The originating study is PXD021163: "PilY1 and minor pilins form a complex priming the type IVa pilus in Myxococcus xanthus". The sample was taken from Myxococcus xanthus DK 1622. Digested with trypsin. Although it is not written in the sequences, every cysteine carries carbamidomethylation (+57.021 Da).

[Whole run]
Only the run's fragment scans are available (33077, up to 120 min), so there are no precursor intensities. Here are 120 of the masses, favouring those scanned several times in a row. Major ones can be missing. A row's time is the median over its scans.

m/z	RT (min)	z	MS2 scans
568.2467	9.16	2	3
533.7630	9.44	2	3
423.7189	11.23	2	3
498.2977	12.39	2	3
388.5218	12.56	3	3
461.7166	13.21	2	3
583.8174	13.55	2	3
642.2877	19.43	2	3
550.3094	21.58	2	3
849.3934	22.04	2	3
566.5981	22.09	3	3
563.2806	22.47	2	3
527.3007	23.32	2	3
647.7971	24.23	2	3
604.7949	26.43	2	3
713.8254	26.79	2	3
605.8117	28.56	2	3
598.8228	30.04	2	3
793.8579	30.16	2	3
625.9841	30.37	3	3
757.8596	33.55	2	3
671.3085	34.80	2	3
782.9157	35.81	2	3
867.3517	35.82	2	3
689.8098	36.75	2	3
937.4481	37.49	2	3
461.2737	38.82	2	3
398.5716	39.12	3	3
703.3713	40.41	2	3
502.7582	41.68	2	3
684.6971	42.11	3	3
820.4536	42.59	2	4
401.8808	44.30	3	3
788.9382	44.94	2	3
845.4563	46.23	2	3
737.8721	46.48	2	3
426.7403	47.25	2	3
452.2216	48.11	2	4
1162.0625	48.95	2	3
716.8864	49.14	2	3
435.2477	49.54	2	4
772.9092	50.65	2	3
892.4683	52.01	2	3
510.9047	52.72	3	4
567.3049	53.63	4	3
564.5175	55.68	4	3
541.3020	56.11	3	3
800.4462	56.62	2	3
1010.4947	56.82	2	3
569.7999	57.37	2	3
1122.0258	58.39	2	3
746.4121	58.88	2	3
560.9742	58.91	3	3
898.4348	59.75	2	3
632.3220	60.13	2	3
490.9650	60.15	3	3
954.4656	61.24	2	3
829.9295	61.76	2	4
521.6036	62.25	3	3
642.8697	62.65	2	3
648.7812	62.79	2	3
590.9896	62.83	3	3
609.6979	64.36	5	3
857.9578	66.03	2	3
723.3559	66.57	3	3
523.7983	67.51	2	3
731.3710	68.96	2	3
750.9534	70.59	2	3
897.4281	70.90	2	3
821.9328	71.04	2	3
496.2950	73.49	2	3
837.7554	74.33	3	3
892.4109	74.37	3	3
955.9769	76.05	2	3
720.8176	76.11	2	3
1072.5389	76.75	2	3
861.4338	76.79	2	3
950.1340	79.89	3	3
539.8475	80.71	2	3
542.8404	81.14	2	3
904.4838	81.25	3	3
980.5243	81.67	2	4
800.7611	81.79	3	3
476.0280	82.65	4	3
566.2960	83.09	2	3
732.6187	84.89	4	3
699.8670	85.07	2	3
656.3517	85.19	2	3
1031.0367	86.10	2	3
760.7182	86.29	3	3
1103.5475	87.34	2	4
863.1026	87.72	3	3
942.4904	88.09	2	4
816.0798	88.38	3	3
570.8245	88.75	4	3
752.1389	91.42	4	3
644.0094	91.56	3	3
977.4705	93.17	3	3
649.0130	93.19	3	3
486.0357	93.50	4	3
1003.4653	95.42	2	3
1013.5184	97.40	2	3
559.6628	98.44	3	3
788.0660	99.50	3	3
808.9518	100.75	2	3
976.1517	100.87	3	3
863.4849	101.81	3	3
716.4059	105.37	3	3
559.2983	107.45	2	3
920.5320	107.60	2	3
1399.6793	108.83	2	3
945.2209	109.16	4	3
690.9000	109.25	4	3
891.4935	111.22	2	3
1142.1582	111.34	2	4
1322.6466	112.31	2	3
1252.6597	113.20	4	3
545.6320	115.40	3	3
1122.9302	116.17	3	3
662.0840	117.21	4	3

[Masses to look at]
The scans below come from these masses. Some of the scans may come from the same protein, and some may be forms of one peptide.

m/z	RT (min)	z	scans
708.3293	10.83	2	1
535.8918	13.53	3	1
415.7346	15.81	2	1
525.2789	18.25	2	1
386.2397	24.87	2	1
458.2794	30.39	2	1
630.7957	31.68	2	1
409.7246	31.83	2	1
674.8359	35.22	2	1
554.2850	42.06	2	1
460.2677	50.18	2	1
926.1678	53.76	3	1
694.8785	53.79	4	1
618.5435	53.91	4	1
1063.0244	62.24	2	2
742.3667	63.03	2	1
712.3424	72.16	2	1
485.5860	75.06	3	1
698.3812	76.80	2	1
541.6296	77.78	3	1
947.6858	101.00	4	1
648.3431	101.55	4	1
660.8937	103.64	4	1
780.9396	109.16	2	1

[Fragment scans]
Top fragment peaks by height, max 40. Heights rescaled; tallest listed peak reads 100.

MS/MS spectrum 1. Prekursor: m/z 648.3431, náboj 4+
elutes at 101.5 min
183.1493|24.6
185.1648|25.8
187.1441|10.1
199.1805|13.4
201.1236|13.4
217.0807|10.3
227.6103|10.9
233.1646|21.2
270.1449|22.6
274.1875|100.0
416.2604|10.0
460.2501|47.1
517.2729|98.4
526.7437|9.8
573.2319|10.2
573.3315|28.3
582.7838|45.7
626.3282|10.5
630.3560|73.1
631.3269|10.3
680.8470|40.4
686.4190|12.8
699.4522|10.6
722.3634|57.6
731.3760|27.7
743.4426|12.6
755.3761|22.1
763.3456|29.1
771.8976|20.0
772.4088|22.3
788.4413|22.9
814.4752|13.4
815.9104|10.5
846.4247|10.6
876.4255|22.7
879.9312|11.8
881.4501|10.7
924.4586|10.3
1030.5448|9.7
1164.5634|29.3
Suggested sequence: REGDDLHLDLPVTVSEALLGADVR
Match confidence: 90%
From: Chaperone protein DnaJ (dnaJ, Q8KRC9)
What each peak is: 274.1875 [y2], 460.2501 [y4], 517.2729 [y5], 630.3560 [y6], 743.4426 [y7], 814.4752 [y8], 1030.5448 [y10], 573.2319 [b5], 1164.5634 [b10], 582.7838 [b10++], 680.8470 [b12++], 731.3760 [b13++], 924.4586 [b17++], 722.3634 [b13-H2O++], 771.8976 [b14-H2O++], 815.9104 [b15-NH3++], 879.9312 [b16-H2O++], 201.1236 [int VT], 217.0807 [int SE]

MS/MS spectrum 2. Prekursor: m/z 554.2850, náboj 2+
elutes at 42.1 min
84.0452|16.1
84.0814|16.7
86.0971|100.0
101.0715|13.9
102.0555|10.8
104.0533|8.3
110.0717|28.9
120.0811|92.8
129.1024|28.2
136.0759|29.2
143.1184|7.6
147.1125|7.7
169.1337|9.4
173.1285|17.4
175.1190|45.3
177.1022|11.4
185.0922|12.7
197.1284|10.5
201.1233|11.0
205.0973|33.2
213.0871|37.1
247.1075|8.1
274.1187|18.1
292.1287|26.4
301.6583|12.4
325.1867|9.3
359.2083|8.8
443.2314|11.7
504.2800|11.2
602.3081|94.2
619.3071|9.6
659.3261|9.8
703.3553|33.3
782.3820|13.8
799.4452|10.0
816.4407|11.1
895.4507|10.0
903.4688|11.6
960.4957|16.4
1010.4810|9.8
Suggested sequence: FGSLTPQMAR
Match confidence: 99%
From: Type II/IV secretion system ATPase, TadA family (MXAN_0759, Q1DE98)
What each peak is: 175.1190 [y1], 602.3081 [y5], 301.6583 [y5++], 703.3553 [y6], 816.4407 [y7], 903.4688 [y8], 960.4957 [y9], 205.0973 [b2], 292.1287 [b3], 443.2314 [y8-H2O++], 274.1187 [b3-H2O], 177.1022 [a2], 173.1285 [int SL-CO], 201.1233 [int SL], 84.0452 [imm. Q-NH3], 86.0971 [imm. L/I], 101.0715 [imm. Q], 104.0533 [imm. M], 120.0811 [imm. F]

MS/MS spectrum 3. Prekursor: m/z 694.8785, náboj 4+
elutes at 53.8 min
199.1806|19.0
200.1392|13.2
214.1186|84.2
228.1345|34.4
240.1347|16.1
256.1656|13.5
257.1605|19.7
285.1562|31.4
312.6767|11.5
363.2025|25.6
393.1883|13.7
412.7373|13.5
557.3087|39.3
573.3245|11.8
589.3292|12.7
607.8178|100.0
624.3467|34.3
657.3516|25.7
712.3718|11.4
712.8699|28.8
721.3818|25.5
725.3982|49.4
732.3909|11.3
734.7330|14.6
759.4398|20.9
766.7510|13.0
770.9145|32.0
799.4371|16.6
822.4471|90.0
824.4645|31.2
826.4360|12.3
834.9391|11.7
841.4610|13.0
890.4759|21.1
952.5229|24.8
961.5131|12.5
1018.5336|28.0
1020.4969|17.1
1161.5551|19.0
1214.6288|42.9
Suggested sequence: AAAAPPPPPAPAVQVQVPASHPTPPPSAR
Match confidence: 90%
From: Type II/IV secretion system ATPase, TadA family (MXAN_0759, Q1DE98)
What each peak is: 624.3467 [y6], 312.6767 [y6++], 725.3982 [y7], 363.2025 [y7++], 822.4471 [y8], 1214.6288 [y12], 607.8178 [y12++], 657.3516 [y13++], 721.3818 [y14++], 770.9145 [y15++], 834.9391 [y16++], 766.7510 [y23+++], 214.1186 [b3], 285.1562 [b4], 841.4610 [b10], 712.3718 [y14-H2O++], 712.8699 [y14-NH3++], 826.4360 [y16-NH3++], 257.1605 [a4], 200.1392 [int VQ-CO], 228.1345 [int VQ], 240.1347 [int AAP], 393.1883 [int PASH], 557.3087 [int PPPPPA]

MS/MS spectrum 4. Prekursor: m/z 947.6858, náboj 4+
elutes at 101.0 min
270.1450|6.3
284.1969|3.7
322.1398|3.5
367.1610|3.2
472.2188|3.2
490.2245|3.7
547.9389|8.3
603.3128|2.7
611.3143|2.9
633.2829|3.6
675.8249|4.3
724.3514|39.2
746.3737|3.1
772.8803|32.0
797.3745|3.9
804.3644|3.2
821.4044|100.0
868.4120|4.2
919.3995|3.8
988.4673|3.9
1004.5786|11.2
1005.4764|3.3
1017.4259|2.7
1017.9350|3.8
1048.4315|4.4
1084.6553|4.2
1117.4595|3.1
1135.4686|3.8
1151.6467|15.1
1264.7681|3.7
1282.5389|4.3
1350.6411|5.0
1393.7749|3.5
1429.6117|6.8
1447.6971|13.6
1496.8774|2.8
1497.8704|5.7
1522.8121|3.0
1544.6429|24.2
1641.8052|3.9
Suggested sequence: AYGFHDLDESFFDPATYGLPPPPTFHAGESYSVR
Match confidence: 90%
From: Type II/IV secretion system ATPase, TadA family (MXAN_0759, Q1DE98)
What each peak is: 611.3143 [y5], 797.3745 [y7], 868.4120 [y8], 1005.4764 [y9], 1350.6411 [y12], 675.8249 [y12++], 1447.6971 [y13], 724.3514 [y13++], 772.8803 [y14++], 1641.8052 [y15], 821.4044 [y15++], 547.9389 [y15+++], 804.3644 [b7], 919.3995 [b8], 1048.4315 [b9], 1135.4686 [b10], 1282.5389 [b11], 1429.6117 [b12], 1544.6429 [b13], 1017.4259 [b18++], 1117.4595 [b10-H2O], 270.1450 [int PAT], 322.1398 [int TYG], 603.3128 [int PATYGL], 1017.9350 [b18++ 13C]

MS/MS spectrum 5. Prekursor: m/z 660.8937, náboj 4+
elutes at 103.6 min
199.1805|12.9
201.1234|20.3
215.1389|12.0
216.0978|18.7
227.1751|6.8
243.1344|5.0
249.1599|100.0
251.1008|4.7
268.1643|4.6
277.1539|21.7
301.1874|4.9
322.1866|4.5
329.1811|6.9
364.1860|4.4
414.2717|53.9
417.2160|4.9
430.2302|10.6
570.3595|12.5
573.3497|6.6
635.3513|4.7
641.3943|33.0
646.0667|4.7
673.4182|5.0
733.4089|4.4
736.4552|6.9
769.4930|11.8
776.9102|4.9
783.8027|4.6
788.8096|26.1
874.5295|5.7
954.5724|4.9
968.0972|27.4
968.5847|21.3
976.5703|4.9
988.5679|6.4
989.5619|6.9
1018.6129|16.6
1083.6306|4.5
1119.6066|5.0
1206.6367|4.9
Suggested sequence: LYSAGLTPYRPLLIEALKAGVPGLK
Match confidence: 90%
From: PUA domain-containing protein (MXAN_3282, Q1D792)
What each peak is: 414.2717 [y4], 570.3595 [y6], 641.3943 [y7], 769.4930 [y8], 968.0972 [y18++], 1018.6129 [y19++], 788.8096 [y23+++], 277.1539 [b2], 364.1860 [b3], 417.2160 [b4-H2O], 249.1599 [a2], 199.1805 [int LL-CO], 215.1389 [int LT], 216.0978 [int SAG], 227.1751 [int LL], 243.1344 [int IE], 251.1008 [int YS], 268.1643 [int PGL], 329.1811 [int SAGL]

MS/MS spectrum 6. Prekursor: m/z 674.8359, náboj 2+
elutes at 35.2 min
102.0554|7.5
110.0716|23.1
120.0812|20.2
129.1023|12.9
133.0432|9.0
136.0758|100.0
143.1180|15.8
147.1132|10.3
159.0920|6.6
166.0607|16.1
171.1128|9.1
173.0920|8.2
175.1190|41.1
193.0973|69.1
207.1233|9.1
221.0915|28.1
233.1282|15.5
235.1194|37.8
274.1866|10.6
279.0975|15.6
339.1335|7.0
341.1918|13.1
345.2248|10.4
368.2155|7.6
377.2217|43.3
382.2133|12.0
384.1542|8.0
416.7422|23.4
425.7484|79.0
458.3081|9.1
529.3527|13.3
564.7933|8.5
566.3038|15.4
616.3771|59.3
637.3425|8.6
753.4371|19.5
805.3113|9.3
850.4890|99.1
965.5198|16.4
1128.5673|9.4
Suggested sequence: GYYDPHSAIAVR
Match confidence: 99%
From: PUA domain-containing protein (MXAN_3282, Q1D792)
What each peak is: 175.1190 [y1], 274.1866 [y2], 345.2248 [y3], 458.3081 [y4], 616.3771 [y6], 753.4371 [y7], 377.2217 [y7++], 850.4890 [y8], 425.7484 [y8++], 965.5198 [y9], 564.7933 [y10++], 221.0915 [b2], 384.1542 [b3], 368.2155 [y7-H2O++], 416.7422 [y8-H2O++], 193.0973 [a2], 143.1180 [int AV-CO], 171.1128 [int AV], 207.1233 [int PH-CO], 235.1194 [int PH], 279.0975 [int YD], 110.0716 [imm. H], 136.0758 [imm. Y]

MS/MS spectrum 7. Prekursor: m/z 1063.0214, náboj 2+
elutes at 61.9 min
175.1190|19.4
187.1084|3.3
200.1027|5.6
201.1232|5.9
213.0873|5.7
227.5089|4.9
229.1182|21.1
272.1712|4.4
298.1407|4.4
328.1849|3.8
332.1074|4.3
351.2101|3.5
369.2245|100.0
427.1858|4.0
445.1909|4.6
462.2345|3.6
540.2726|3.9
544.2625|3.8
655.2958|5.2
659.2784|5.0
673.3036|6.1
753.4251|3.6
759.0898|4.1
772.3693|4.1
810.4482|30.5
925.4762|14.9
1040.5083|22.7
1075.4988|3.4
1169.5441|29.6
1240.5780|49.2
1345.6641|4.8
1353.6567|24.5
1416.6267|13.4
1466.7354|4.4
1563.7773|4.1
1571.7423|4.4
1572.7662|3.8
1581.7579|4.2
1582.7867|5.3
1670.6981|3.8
Suggested sequence: VEVSEDLLAEDDGPSTVPPR
Match confidence: 99%
From: Type II/IV secretion system ATPase, TadA family (MXAN_0759, Q1DE98)
What each peak is: 175.1190 [y1], 272.1712 [y2], 369.2245 [y3], 753.4251 [y7], 810.4482 [y8], 925.4762 [y9], 1040.5083 [y10], 1169.5441 [y11], 1240.5780 [y12], 1353.6567 [y13], 1466.7354 [y14], 1581.7579 [y15], 229.1182 [b2], 328.1849 [b3], 544.2625 [b5], 659.2784 [b6], 772.3693 [b7], 1563.7773 [y15-H2O], 201.1232 [a2], 187.1084 [int VS], 332.1074 [int SED], 445.1909 [int EVSE]

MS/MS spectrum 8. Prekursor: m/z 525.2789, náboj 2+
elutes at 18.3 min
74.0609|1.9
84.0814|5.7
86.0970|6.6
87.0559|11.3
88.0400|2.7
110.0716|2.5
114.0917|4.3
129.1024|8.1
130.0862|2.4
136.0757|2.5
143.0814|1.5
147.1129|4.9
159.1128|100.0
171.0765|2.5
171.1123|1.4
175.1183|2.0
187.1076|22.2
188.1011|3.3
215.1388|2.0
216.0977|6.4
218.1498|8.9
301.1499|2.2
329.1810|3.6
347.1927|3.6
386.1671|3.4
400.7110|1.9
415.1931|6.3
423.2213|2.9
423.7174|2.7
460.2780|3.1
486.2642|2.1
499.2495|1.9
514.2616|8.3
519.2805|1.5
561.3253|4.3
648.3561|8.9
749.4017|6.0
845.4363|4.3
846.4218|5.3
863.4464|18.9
Suggested sequence: SVNTSTLEAK
Match confidence: 90%
What each peak is: 147.1129 [y1], 218.1498 [y2], 347.1927 [y3], 460.2780 [y4], 561.3253 [y5], 648.3561 [y6], 749.4017 [y7], 863.4464 [y8], 187.1076 [b2], 301.1499 [b3], 129.1024 [y1-H2O], 130.0862 [y1-NH3], 329.1810 [y3-H2O], 845.4363 [y8-H2O], 846.4218 [y8-NH3], 423.2213 [y8-H2O++], 423.7174 [y8-NH3++], 159.1128 [a2], 188.1011 [int NT-CO], 215.1388 [int TL], 216.0977 [int NT], 74.0609 [imm. T], 84.0814 [imm. K-NH3], 86.0970 [imm. L/I], 87.0559 [imm. N]

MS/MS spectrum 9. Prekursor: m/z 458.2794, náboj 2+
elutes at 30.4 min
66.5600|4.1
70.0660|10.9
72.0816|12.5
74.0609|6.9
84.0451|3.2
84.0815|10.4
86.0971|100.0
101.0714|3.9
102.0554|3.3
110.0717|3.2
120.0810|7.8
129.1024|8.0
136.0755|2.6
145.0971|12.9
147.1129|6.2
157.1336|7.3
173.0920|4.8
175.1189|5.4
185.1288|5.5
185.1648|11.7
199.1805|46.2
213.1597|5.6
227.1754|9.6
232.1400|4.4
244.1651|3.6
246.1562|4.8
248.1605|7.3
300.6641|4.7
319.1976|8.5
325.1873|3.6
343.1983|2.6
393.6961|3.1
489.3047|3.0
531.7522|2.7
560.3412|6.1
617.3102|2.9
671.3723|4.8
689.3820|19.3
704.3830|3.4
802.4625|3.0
Suggested sequence: LIEAGIATK
Match confidence: 99%
From: Type II/IV secretion system ATPase, TadA family (MXAN_0759, Q1DE98)
What each peak is: 147.1129 [y1], 248.1605 [y2], 319.1976 [y3], 489.3047 [y5], 560.3412 [y6], 689.3820 [y7], 802.4625 [y8], 227.1754 [b2], 129.1024 [y1-H2O], 671.3723 [y7-H2O], 199.1805 [a2], 145.0971 [int AT-CO], 157.1336 [int IA-CO], 173.0920 [int AT], 185.1288 [int IA], 343.1983 [int GIAT], 74.0609 [imm. T], 84.0451 [imm. E-H2O], 84.0815 [imm. K-NH3], 86.0971 [imm. L/I], 102.0554 [imm. E]

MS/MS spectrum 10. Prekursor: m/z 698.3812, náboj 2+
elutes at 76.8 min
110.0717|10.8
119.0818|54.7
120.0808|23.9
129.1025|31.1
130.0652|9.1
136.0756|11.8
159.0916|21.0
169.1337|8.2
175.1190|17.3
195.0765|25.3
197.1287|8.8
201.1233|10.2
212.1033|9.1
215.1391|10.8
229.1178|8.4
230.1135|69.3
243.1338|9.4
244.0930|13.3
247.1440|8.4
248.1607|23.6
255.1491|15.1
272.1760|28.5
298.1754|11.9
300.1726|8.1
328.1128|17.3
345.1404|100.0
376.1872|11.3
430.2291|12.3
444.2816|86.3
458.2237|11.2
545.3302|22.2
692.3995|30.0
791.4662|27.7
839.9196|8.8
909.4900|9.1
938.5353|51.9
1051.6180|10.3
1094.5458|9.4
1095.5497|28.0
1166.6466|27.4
Suggested sequence: TQDIFVFTPVTK
Match confidence: 99%
From: Type II/IV secretion system ATPase, TadA family (MXAN_0759, Q1DE98)
What each peak is: 248.1607 [y2], 444.2816 [y4], 545.3302 [y5], 692.3995 [y6], 791.4662 [y7], 938.5353 [y8], 1051.6180 [y9], 1166.6466 [y10], 230.1135 [b2], 345.1404 [b3], 458.2237 [b4], 129.1025 [y1-H2O], 212.1033 [b2-H2O], 328.1128 [b3-NH3], 430.2291 [a4], 169.1337 [int PV-CO], 197.1287 [int PV], 201.1233 [int VT], 229.1178 [int DI], 244.0930 [int QD], 247.1440 [int FV], 298.1754 [int TPV], 376.1872 [int DIF], 120.0808 [imm. F]

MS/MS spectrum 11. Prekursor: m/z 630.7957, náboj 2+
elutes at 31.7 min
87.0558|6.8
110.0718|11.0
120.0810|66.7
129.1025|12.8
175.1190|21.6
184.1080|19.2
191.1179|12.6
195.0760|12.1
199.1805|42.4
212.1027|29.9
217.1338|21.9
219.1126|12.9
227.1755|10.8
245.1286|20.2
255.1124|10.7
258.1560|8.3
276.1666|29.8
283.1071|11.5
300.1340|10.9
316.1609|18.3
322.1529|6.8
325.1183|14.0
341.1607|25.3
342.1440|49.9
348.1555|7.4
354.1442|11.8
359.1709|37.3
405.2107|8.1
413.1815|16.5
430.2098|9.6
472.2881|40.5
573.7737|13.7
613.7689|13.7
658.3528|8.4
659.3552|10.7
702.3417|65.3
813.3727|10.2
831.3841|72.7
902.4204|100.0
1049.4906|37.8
Suggested sequence: NPFAEAPEETR
Match confidence: 99%
From: Type II/IV secretion system ATPase, TadA family (MXAN_0759, Q1DE98)
What each peak is: 175.1190 [y1], 276.1666 [y2], 405.2107 [y3], 702.3417 [y6], 831.3841 [y7], 902.4204 [y8], 1049.4906 [y9], 573.7737 [y10++], 212.1027 [b2], 359.1709 [b3], 430.2098 [b4], 258.1560 [y2-H2O], 813.3727 [y7-H2O], 195.0760 [b2-NH3], 341.1607 [b3-H2O], 342.1440 [b3-NH3], 413.1815 [b4-NH3], 87.0558 [a1], 184.1080 [a2], 191.1179 [int FA-CO], 217.1338 [int PF-CO], 219.1126 [int FA], 245.1286 [int PF], 348.1555 [int FAE], 120.0810 [imm. F]

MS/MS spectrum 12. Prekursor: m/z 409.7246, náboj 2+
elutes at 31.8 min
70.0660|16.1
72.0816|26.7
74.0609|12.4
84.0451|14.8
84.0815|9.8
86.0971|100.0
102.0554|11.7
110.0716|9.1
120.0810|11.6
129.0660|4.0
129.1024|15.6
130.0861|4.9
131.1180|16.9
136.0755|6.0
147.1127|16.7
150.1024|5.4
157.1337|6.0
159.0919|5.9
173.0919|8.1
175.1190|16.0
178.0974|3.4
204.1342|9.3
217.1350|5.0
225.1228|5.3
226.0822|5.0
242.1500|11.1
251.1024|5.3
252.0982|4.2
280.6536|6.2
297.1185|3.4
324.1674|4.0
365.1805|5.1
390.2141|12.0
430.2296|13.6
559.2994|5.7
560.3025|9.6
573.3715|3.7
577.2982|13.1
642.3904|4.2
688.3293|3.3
Suggested sequence: LQFPEGK
Match confidence: 99%
From: PUA domain-containing protein (MXAN_3282, Q1D792)
What each peak is: 147.1127 [y1], 204.1342 [y2], 430.2296 [y4], 577.2982 [y5], 242.1500 [b2], 129.1024 [y1-H2O], 130.0861 [y1-NH3], 688.3293 [y6-NH3], 225.1228 [b2-NH3], 70.0660 [imm. P], 84.0451 [imm. E-H2O], 84.0815 [imm. K-NH3], 86.0971 [imm. L/I], 102.0554 [imm. E], 120.0810 [imm. F]

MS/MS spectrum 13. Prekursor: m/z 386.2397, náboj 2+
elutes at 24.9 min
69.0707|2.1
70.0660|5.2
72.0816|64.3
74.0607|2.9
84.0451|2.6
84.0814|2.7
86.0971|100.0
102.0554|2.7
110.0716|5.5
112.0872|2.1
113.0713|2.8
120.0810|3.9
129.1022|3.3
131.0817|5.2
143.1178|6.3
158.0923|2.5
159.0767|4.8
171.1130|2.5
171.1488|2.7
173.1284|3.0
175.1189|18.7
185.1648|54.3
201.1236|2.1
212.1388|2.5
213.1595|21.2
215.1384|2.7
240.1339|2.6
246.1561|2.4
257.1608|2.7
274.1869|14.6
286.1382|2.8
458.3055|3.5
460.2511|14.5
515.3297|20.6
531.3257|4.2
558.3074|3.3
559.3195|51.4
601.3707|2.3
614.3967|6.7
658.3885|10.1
Suggested sequence: IVVGEVR
Match confidence: 99%
From: Type II/IV secretion system ATPase, TadA family (MXAN_0759, Q1DE98)
What each peak is: 175.1189 [y1], 274.1869 [y2], 460.2511 [y4], 559.3195 [y5], 658.3885 [y6], 213.1595 [b2], 158.0923 [y1-NH3], 257.1608 [y2-NH3], 185.1648 [a2], 286.1382 [int VGE], 72.0816 [imm. V], 84.0451 [imm. E-H2O], 86.0971 [imm. L/I], 102.0554 [imm. E], 112.0872 [imm. R-NH3]

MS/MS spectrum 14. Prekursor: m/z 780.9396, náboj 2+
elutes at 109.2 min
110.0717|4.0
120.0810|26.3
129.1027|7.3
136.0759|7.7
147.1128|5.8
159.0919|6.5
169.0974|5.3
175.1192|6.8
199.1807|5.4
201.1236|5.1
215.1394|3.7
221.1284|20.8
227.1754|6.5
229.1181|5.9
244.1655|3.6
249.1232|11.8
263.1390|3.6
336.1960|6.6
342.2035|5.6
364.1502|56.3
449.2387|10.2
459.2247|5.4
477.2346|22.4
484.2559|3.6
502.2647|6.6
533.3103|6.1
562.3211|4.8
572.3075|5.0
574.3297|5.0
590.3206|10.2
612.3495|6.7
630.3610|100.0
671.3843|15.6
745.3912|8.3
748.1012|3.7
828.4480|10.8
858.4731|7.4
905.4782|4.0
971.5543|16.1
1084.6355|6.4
Suggested sequence: TFDLIILDPPAFAK
Match confidence: 99%
From: PUA domain-containing protein (MXAN_3282, Q1D792)
What each peak is: 147.1128 [y1], 533.3103 [y5], 630.3610 [y6], 745.3912 [y7], 858.4731 [y8], 971.5543 [y9], 1084.6355 [y10], 249.1232 [b2], 364.1502 [b3], 477.2346 [b4], 590.3206 [b5], 129.1027 [y1-H2O], 201.1236 [y2-NH3], 459.2247 [b4-H2O], 572.3075 [b5-H2O], 221.1284 [a2], 449.2387 [a4], 562.3211 [a5], 169.0974 [int PA], 199.1807 [int LI-CO], 227.1754 [int LI], 229.1181 [int DL], 342.2035 [int DLI], 484.2559 [int PPAFA], 120.0810 [imm. F]

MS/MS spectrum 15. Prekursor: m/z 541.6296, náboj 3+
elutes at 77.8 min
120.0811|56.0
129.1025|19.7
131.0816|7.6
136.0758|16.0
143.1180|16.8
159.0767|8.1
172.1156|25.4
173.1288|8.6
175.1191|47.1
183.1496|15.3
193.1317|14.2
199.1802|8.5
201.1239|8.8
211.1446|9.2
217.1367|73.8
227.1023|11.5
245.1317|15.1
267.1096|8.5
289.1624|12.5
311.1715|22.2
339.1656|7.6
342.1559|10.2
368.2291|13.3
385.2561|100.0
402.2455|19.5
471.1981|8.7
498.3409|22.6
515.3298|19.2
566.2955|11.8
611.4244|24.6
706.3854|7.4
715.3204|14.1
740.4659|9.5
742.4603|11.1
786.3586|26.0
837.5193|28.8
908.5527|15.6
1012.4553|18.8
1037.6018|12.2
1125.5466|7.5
Suggested sequence: MLFGHEAPELIPIR
Match confidence: 99%
From: PUA domain-containing protein (MXAN_3282, Q1D792)
What each peak is: 175.1191 [y1], 385.2561 [y3], 193.1317 [y3++], 498.3409 [y4], 611.4244 [y5], 740.4659 [y6], 837.5193 [y7], 908.5527 [y8], 1037.6018 [y9], 245.1317 [b2], 715.3204 [b6], 786.3586 [b7], 1012.4553 [b9], 1125.5466 [b10], 368.2291 [y3-NH3], 217.1367 [a2], 183.1496 [int IP-CO], 211.1446 [int IP], 227.1023 [int PE], 267.1096 [int HE], 342.1559 [int FGH], 471.1981 [int FGHE], 120.0811 [imm. F]

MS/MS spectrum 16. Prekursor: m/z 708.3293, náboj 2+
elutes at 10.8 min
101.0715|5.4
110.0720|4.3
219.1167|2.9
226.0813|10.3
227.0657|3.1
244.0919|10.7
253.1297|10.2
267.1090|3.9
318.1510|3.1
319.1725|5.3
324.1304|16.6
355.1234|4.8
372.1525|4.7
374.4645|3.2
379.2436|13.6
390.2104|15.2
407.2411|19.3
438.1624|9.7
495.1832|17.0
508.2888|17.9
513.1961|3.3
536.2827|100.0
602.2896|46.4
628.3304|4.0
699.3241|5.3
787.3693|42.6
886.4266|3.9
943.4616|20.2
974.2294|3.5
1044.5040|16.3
Suggested sequence: QDQTGVGQPDASGR
Match confidence: 99%
From: Putative zinc-finger domain-containing protein (MXAN_6758, Q1CXJ8)
What each peak is: 319.1725 [y3], 390.2104 [y4], 602.2896 [y6], 787.3693 [y8], 886.4266 [y9], 943.4616 [y10], 1044.5040 [y11], 244.0919 [b2], 372.1525 [b3], 226.0813 [b2-H2O], 227.0657 [b2-NH3], 355.1234 [b3-NH3], 513.1961 [b5-NH3], 101.0715 [a1], 699.3241 [p-H2O++]

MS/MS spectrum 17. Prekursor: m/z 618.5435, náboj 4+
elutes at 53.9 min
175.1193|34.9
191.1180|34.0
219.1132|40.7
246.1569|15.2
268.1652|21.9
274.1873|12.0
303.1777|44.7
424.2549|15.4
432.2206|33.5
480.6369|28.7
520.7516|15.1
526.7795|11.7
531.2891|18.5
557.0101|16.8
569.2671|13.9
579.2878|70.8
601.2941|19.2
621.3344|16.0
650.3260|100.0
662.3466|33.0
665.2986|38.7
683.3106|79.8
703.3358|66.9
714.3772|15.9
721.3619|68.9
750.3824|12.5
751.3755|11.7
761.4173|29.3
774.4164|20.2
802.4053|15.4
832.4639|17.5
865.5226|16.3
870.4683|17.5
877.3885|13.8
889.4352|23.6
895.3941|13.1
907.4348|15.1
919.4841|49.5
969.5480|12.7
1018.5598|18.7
Suggested sequence: EQGRPDPDHFKQEWAAFEQR
Match confidence: 90%
From: Type II/IV secretion system ATPase, TadA family (MXAN_0759, Q1DE98)
What each peak is: 175.1193 [y1], 303.1777 [y2], 432.2206 [y3], 579.2878 [y4], 650.3260 [y5], 721.3619 [y6], 907.4348 [y7], 683.3106 [b6], 895.3941 [b8], 889.4352 [y7-H2O], 665.2986 [b6-H2O], 877.3885 [b8-H2O], 191.1180 [int AF-CO], 219.1132 [int AF]

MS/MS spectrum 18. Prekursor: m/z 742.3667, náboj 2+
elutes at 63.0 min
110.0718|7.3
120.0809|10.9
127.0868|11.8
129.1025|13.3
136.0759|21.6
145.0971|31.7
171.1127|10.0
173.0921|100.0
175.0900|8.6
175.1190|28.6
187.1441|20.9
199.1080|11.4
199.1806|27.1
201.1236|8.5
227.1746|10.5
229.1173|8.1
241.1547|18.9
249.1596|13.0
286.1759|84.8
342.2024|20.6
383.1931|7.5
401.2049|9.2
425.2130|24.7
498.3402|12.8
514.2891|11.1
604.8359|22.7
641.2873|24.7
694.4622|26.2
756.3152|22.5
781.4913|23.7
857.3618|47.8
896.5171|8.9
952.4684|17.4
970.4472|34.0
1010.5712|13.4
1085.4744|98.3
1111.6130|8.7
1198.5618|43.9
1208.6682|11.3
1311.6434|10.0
Suggested sequence: TALIDLTDTDSYR
Match confidence: 99%
From: PUA domain-containing protein (MXAN_3282, Q1D792)
What each peak is: 175.1190 [y1], 425.2130 [y3], 641.2873 [y5], 756.3152 [y6], 857.3618 [y7], 970.4472 [y8], 1085.4744 [y9], 1198.5618 [y10], 1311.6434 [y11], 173.0921 [b2], 286.1759 [b3], 514.2891 [b5], 145.0971 [a2], 199.1806 [int LI-CO], 201.1236 [int ID-CO], 227.1746 [int LI], 229.1173 [int ID], 342.2024 [int LID], 136.0759 [imm. Y]

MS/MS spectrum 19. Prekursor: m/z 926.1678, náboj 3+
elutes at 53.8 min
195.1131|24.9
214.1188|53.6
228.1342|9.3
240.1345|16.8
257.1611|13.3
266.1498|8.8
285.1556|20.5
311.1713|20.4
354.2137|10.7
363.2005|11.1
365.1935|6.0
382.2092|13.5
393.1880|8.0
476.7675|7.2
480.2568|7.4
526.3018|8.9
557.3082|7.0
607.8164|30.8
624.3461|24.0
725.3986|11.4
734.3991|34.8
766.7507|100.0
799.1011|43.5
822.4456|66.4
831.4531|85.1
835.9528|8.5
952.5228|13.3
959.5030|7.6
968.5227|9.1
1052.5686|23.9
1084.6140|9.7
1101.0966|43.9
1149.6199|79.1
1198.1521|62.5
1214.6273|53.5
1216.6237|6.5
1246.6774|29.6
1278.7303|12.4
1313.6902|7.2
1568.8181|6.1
The same neutral mass as scan 3, in a different charge state and at about the same time. Shared peaks include that scan's b3, b4, y6, y7, y7++, y8, y12 and y12++.
Suggested sequence: AAAAPPPPPAPAVQVQVPASHPTPPPSAR
Match confidence: 90%
From: Type II/IV secretion system ATPase, TadA family (MXAN_0759, Q1DE98)
What each peak is: 624.3461 [y6], 725.3986 [y7], 363.2005 [y7++], 822.4456 [y8], 959.5030 [y9], 480.2568 [y9++], 1214.6273 [y12], 607.8164 [y12++], 1313.6902 [y13], 968.5227 [y19++], 1052.5686 [y21++], 1101.0966 [y22++], 1149.6199 [y23++], 1198.1521 [y24++], 1246.6774 [y25++], 214.1188 [b3], 285.1556 [b4], 382.2092 [b5], 257.1611 [a4], 354.2137 [a5], 195.1131 [int PP], 228.1342 [int VQ], 240.1345 [int AAP], 266.1498 [int APP], 311.1713 [int AAAP], 393.1880 [int PASH], 557.3082 [int PPPPPA]

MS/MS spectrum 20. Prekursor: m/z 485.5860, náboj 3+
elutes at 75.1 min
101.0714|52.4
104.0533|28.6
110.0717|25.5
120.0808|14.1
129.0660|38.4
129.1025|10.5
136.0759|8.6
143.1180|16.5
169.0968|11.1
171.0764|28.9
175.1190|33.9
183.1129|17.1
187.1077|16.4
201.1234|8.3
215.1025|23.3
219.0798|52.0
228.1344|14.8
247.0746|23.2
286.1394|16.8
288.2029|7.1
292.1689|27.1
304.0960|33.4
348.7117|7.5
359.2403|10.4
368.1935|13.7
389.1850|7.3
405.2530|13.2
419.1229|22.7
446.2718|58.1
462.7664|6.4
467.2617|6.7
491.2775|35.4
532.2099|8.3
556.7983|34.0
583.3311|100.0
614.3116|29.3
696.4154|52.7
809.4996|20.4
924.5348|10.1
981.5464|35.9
Suggested sequence: GAVDMGDLLHSALR
Match confidence: 99%
From: Type II/IV secretion system ATPase, TadA family (MXAN_0759, Q1DE98)
What each peak is: 175.1190 [y1], 288.2029 [y2], 359.2403 [y3], 446.2718 [y4], 583.3311 [y5], 292.1689 [y5++], 696.4154 [y6], 348.7117 [y6++], 809.4996 [y7], 405.2530 [y7++], 924.5348 [y8], 462.7664 [y8++], 981.5464 [y9], 491.2775 [y9++], 556.7983 [y10++], 614.3116 [y11++], 129.0660 [b2], 228.1344 [b3], 101.0714 [a2], 187.1077 [int VD-CO], 215.1025 [int VD], 219.0798 [int DM-CO], 247.0746 [int DM], 286.1394 [int AVD], 304.0960 [int DMG], 419.1229 [int DMGD], 104.0533 [imm. M], 110.0717 [imm. H]

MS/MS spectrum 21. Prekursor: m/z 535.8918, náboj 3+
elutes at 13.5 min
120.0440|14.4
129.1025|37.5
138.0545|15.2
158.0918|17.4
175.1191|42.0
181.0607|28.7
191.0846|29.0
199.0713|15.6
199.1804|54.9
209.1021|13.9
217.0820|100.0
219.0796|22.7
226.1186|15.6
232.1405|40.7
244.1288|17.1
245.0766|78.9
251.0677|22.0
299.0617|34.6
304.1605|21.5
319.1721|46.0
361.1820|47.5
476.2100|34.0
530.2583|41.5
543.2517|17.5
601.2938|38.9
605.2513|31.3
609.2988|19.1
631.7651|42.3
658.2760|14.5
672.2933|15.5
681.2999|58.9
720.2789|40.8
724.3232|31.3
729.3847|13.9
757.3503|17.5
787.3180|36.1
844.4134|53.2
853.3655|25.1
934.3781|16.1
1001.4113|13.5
Suggested sequence: DEVGRDDVDEDEGR
Match confidence: 99%
From: PUA domain-containing protein (MXAN_3282, Q1D792)
What each peak is: 175.1191 [y1], 232.1405 [y2], 361.1820 [y3], 476.2100 [y4], 605.2513 [y5], 720.2789 [y6], 934.3781 [y8], 631.7651 [y11++], 681.2999 [y12++], 245.0766 [b2], 672.2933 [b6], 787.3180 [b7], 1001.4113 [b9], 158.0918 [y1-NH3], 217.0820 [a2]

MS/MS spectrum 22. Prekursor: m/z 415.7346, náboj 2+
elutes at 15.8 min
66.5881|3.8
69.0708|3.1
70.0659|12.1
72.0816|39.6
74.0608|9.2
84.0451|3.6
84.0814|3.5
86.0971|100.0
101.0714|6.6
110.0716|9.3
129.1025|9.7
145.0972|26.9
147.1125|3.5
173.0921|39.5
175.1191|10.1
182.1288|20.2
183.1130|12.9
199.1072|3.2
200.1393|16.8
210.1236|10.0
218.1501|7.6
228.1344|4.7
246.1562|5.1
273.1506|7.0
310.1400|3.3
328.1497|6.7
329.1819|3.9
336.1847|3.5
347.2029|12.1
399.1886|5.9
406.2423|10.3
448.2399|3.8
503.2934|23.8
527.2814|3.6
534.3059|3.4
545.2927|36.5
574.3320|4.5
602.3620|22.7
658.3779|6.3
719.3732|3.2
Suggested sequence: TAIPTEAK
Match confidence: 99%
From: Type II/IV secretion system ATPase, TadA family (MXAN_0759, Q1DE98)
What each peak is: 147.1125 [y1], 218.1501 [y2], 448.2399 [y4], 545.2927 [y5], 273.1506 [y5++], 658.3779 [y6], 173.0921 [b2], 129.1025 [y1-H2O], 200.1393 [y2-H2O], 329.1819 [y3-H2O], 527.2814 [y5-H2O], 74.0608 [a1], 145.0972 [a2], 199.1072 [int PT], 310.1400 [int PTE-H2O], 328.1497 [int PTE], 399.1886 [int PTEA], 70.0659 [imm. P], 84.0451 [imm. E-H2O], 84.0814 [imm. K-NH3], 86.0971 [imm. L/I]

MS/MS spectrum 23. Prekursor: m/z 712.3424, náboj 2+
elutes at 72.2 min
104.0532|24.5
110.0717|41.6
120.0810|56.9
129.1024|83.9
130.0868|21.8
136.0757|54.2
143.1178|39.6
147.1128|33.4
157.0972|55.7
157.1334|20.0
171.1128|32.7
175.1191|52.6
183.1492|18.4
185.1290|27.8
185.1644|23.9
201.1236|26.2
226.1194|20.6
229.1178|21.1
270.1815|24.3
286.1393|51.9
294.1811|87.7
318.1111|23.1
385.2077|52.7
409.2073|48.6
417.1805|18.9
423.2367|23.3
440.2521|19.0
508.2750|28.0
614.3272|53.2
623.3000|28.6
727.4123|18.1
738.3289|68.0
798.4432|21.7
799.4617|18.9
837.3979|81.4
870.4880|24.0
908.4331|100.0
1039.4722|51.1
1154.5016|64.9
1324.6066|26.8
Suggested sequence: VGLDMAVDDVDFK
Match confidence: 99%
From: Putative zinc-finger domain-containing protein (MXAN_6758, Q1CXJ8)
What each peak is: 147.1128 [y1], 294.1811 [y2], 409.2073 [y3], 508.2750 [y4], 623.3000 [y5], 738.3289 [y6], 837.3979 [y7], 908.4331 [y8], 1039.4722 [y9], 1154.5016 [y10], 1324.6066 [y12], 157.0972 [b2], 270.1815 [b3], 385.2077 [b4], 130.0868 [y1-NH3], 129.1024 [a2], 143.1178 [int GL-CO], 171.1128 [int GL], 201.1236 [int LD-CO], 229.1178 [int LD], 286.1393 [int GLD], 318.1111 [int DMA], 417.1805 [int GLDM], 104.0532 [imm. M], 120.0810 [imm. F]

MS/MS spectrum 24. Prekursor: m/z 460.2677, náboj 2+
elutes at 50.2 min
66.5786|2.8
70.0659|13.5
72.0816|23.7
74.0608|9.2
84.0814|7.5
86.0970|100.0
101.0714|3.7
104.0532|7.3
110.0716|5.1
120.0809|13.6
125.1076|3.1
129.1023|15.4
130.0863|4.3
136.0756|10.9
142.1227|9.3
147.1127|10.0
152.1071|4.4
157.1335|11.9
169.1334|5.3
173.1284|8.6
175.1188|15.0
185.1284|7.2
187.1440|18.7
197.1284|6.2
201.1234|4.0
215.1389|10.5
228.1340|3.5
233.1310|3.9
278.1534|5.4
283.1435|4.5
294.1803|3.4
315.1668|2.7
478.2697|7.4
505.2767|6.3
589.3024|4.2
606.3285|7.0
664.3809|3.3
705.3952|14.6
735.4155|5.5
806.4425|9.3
Suggested sequence: LTVQSLMK
Match confidence: 99%
From: Type II/IV secretion system ATPase, TadA family (MXAN_0759, Q1DE98)
What each peak is: 147.1127 [y1], 278.1534 [y2], 478.2697 [y4], 606.3285 [y5], 705.3952 [y6], 806.4425 [y7], 215.1389 [b2], 129.1023 [y1-H2O], 130.0863 [y1-NH3], 589.3024 [y5-NH3], 197.1284 [b2-H2O], 187.1440 [a2], 173.1284 [int TV-CO], 201.1234 [int TV], 228.1340 [int VQ], 315.1668 [int VQS], 72.0816 [imm. V], 74.0608 [imm. T], 84.0814 [imm. K-NH3], 86.0970 [imm. L/I], 101.0714 [imm. Q], 104.0532 [imm. M]

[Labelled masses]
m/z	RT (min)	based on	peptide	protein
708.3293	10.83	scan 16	QDQTGVGQPDASGR	Putative zinc-finger domain-containing protein (Q1CXJ8)
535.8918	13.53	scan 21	DEVGRDDVDEDEGR	PUA domain-containing protein (Q1D792)
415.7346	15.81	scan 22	TAIPTEAK	Type II/IV secretion system ATPase, TadA family (Q1DE98)
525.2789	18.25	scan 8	SVNTSTLEAK	-
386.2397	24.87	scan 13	IVVGEVR	Type II/IV secretion system ATPase, TadA family (Q1DE98)
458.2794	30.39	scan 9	LIEAGIATK	Type II/IV secretion system ATPase, TadA family (Q1DE98)
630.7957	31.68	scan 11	NPFAEAPEETR	Type II/IV secretion system ATPase, TadA family (Q1DE98)
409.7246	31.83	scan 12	LQFPEGK	PUA domain-containing protein (Q1D792)
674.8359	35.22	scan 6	GYYDPHSAIAVR	PUA domain-containing protein (Q1D792)
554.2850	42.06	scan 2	FGSLTPQMAR	Type II/IV secretion system ATPase, TadA family (Q1DE98)
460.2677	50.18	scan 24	LTVQSLMK	Type II/IV secretion system ATPase, TadA family (Q1DE98)
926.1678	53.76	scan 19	AAAAPPPPPAPAVQVQVPASHPTPPPSAR	Type II/IV secretion system ATPase, TadA family (Q1DE98)
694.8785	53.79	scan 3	AAAAPPPPPAPAVQVQVPASHPTPPPSAR	Type II/IV secretion system ATPase, TadA family (Q1DE98)
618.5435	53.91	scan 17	EQGRPDPDHFKQEWAAFEQR	Type II/IV secretion system ATPase, TadA family (Q1DE98)
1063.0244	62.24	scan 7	VEVSEDLLAEDDGPSTVPPR	Type II/IV secretion system ATPase, TadA family (Q1DE98)
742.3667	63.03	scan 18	TALIDLTDTDSYR	PUA domain-containing protein (Q1D792)
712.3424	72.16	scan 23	VGLDMAVDDVDFK	Putative zinc-finger domain-containing protein (Q1CXJ8)
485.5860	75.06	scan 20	GAVDMGDLLHSALR	Type II/IV secretion system ATPase, TadA family (Q1DE98)
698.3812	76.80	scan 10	TQDIFVFTPVTK	Type II/IV secretion system ATPase, TadA family (Q1DE98)
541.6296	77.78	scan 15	MLFGHEAPELIPIR	PUA domain-containing protein (Q1D792)
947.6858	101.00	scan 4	AYGFHDLDESFFDPATYGLPPPPTFHAGESYSVR	Type II/IV secretion system ATPase, TadA family (Q1DE98)
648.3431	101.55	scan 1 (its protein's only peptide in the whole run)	REGDDLHLDLPVTVSEALLGADVR	dnaJ (rests on one peptide)
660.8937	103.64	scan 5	LYSAGLTPYRPLLIEALKAGVPGLK	PUA domain-containing protein (Q1D792)
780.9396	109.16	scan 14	TFDLIILDPPAFAK	PUA domain-containing protein (Q1D792)

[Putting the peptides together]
- Scans 2, 3, 4, 7, 9, 10, 11, 13, 17, 19, 20, 22 and 24: 12 peptides of Type II/IV secretion system ATPase, TadA family (MXAN_0759, Q1DE98). These scans cover residues 161-187, 247-260, 266-272, 363-374, 399-432, 441-460, 473-501 and 543-581 of its 648 residues.
- Scans 5, 6, 12, 14, 15, 18 and 21: 7 peptides of PUA domain-containing protein (MXAN_3282, Q1D792). These scans cover residues 57-68, 95-107, 132-156, 162-175, 180-193, 300-313 and 387-393 of its 403 residues.
- Scans 16 and 23: 2 peptides of Putative zinc-finger domain-containing protein (MXAN_6758, Q1CXJ8). These scans cover residues 59-71 and 186-199 of its 217 residues.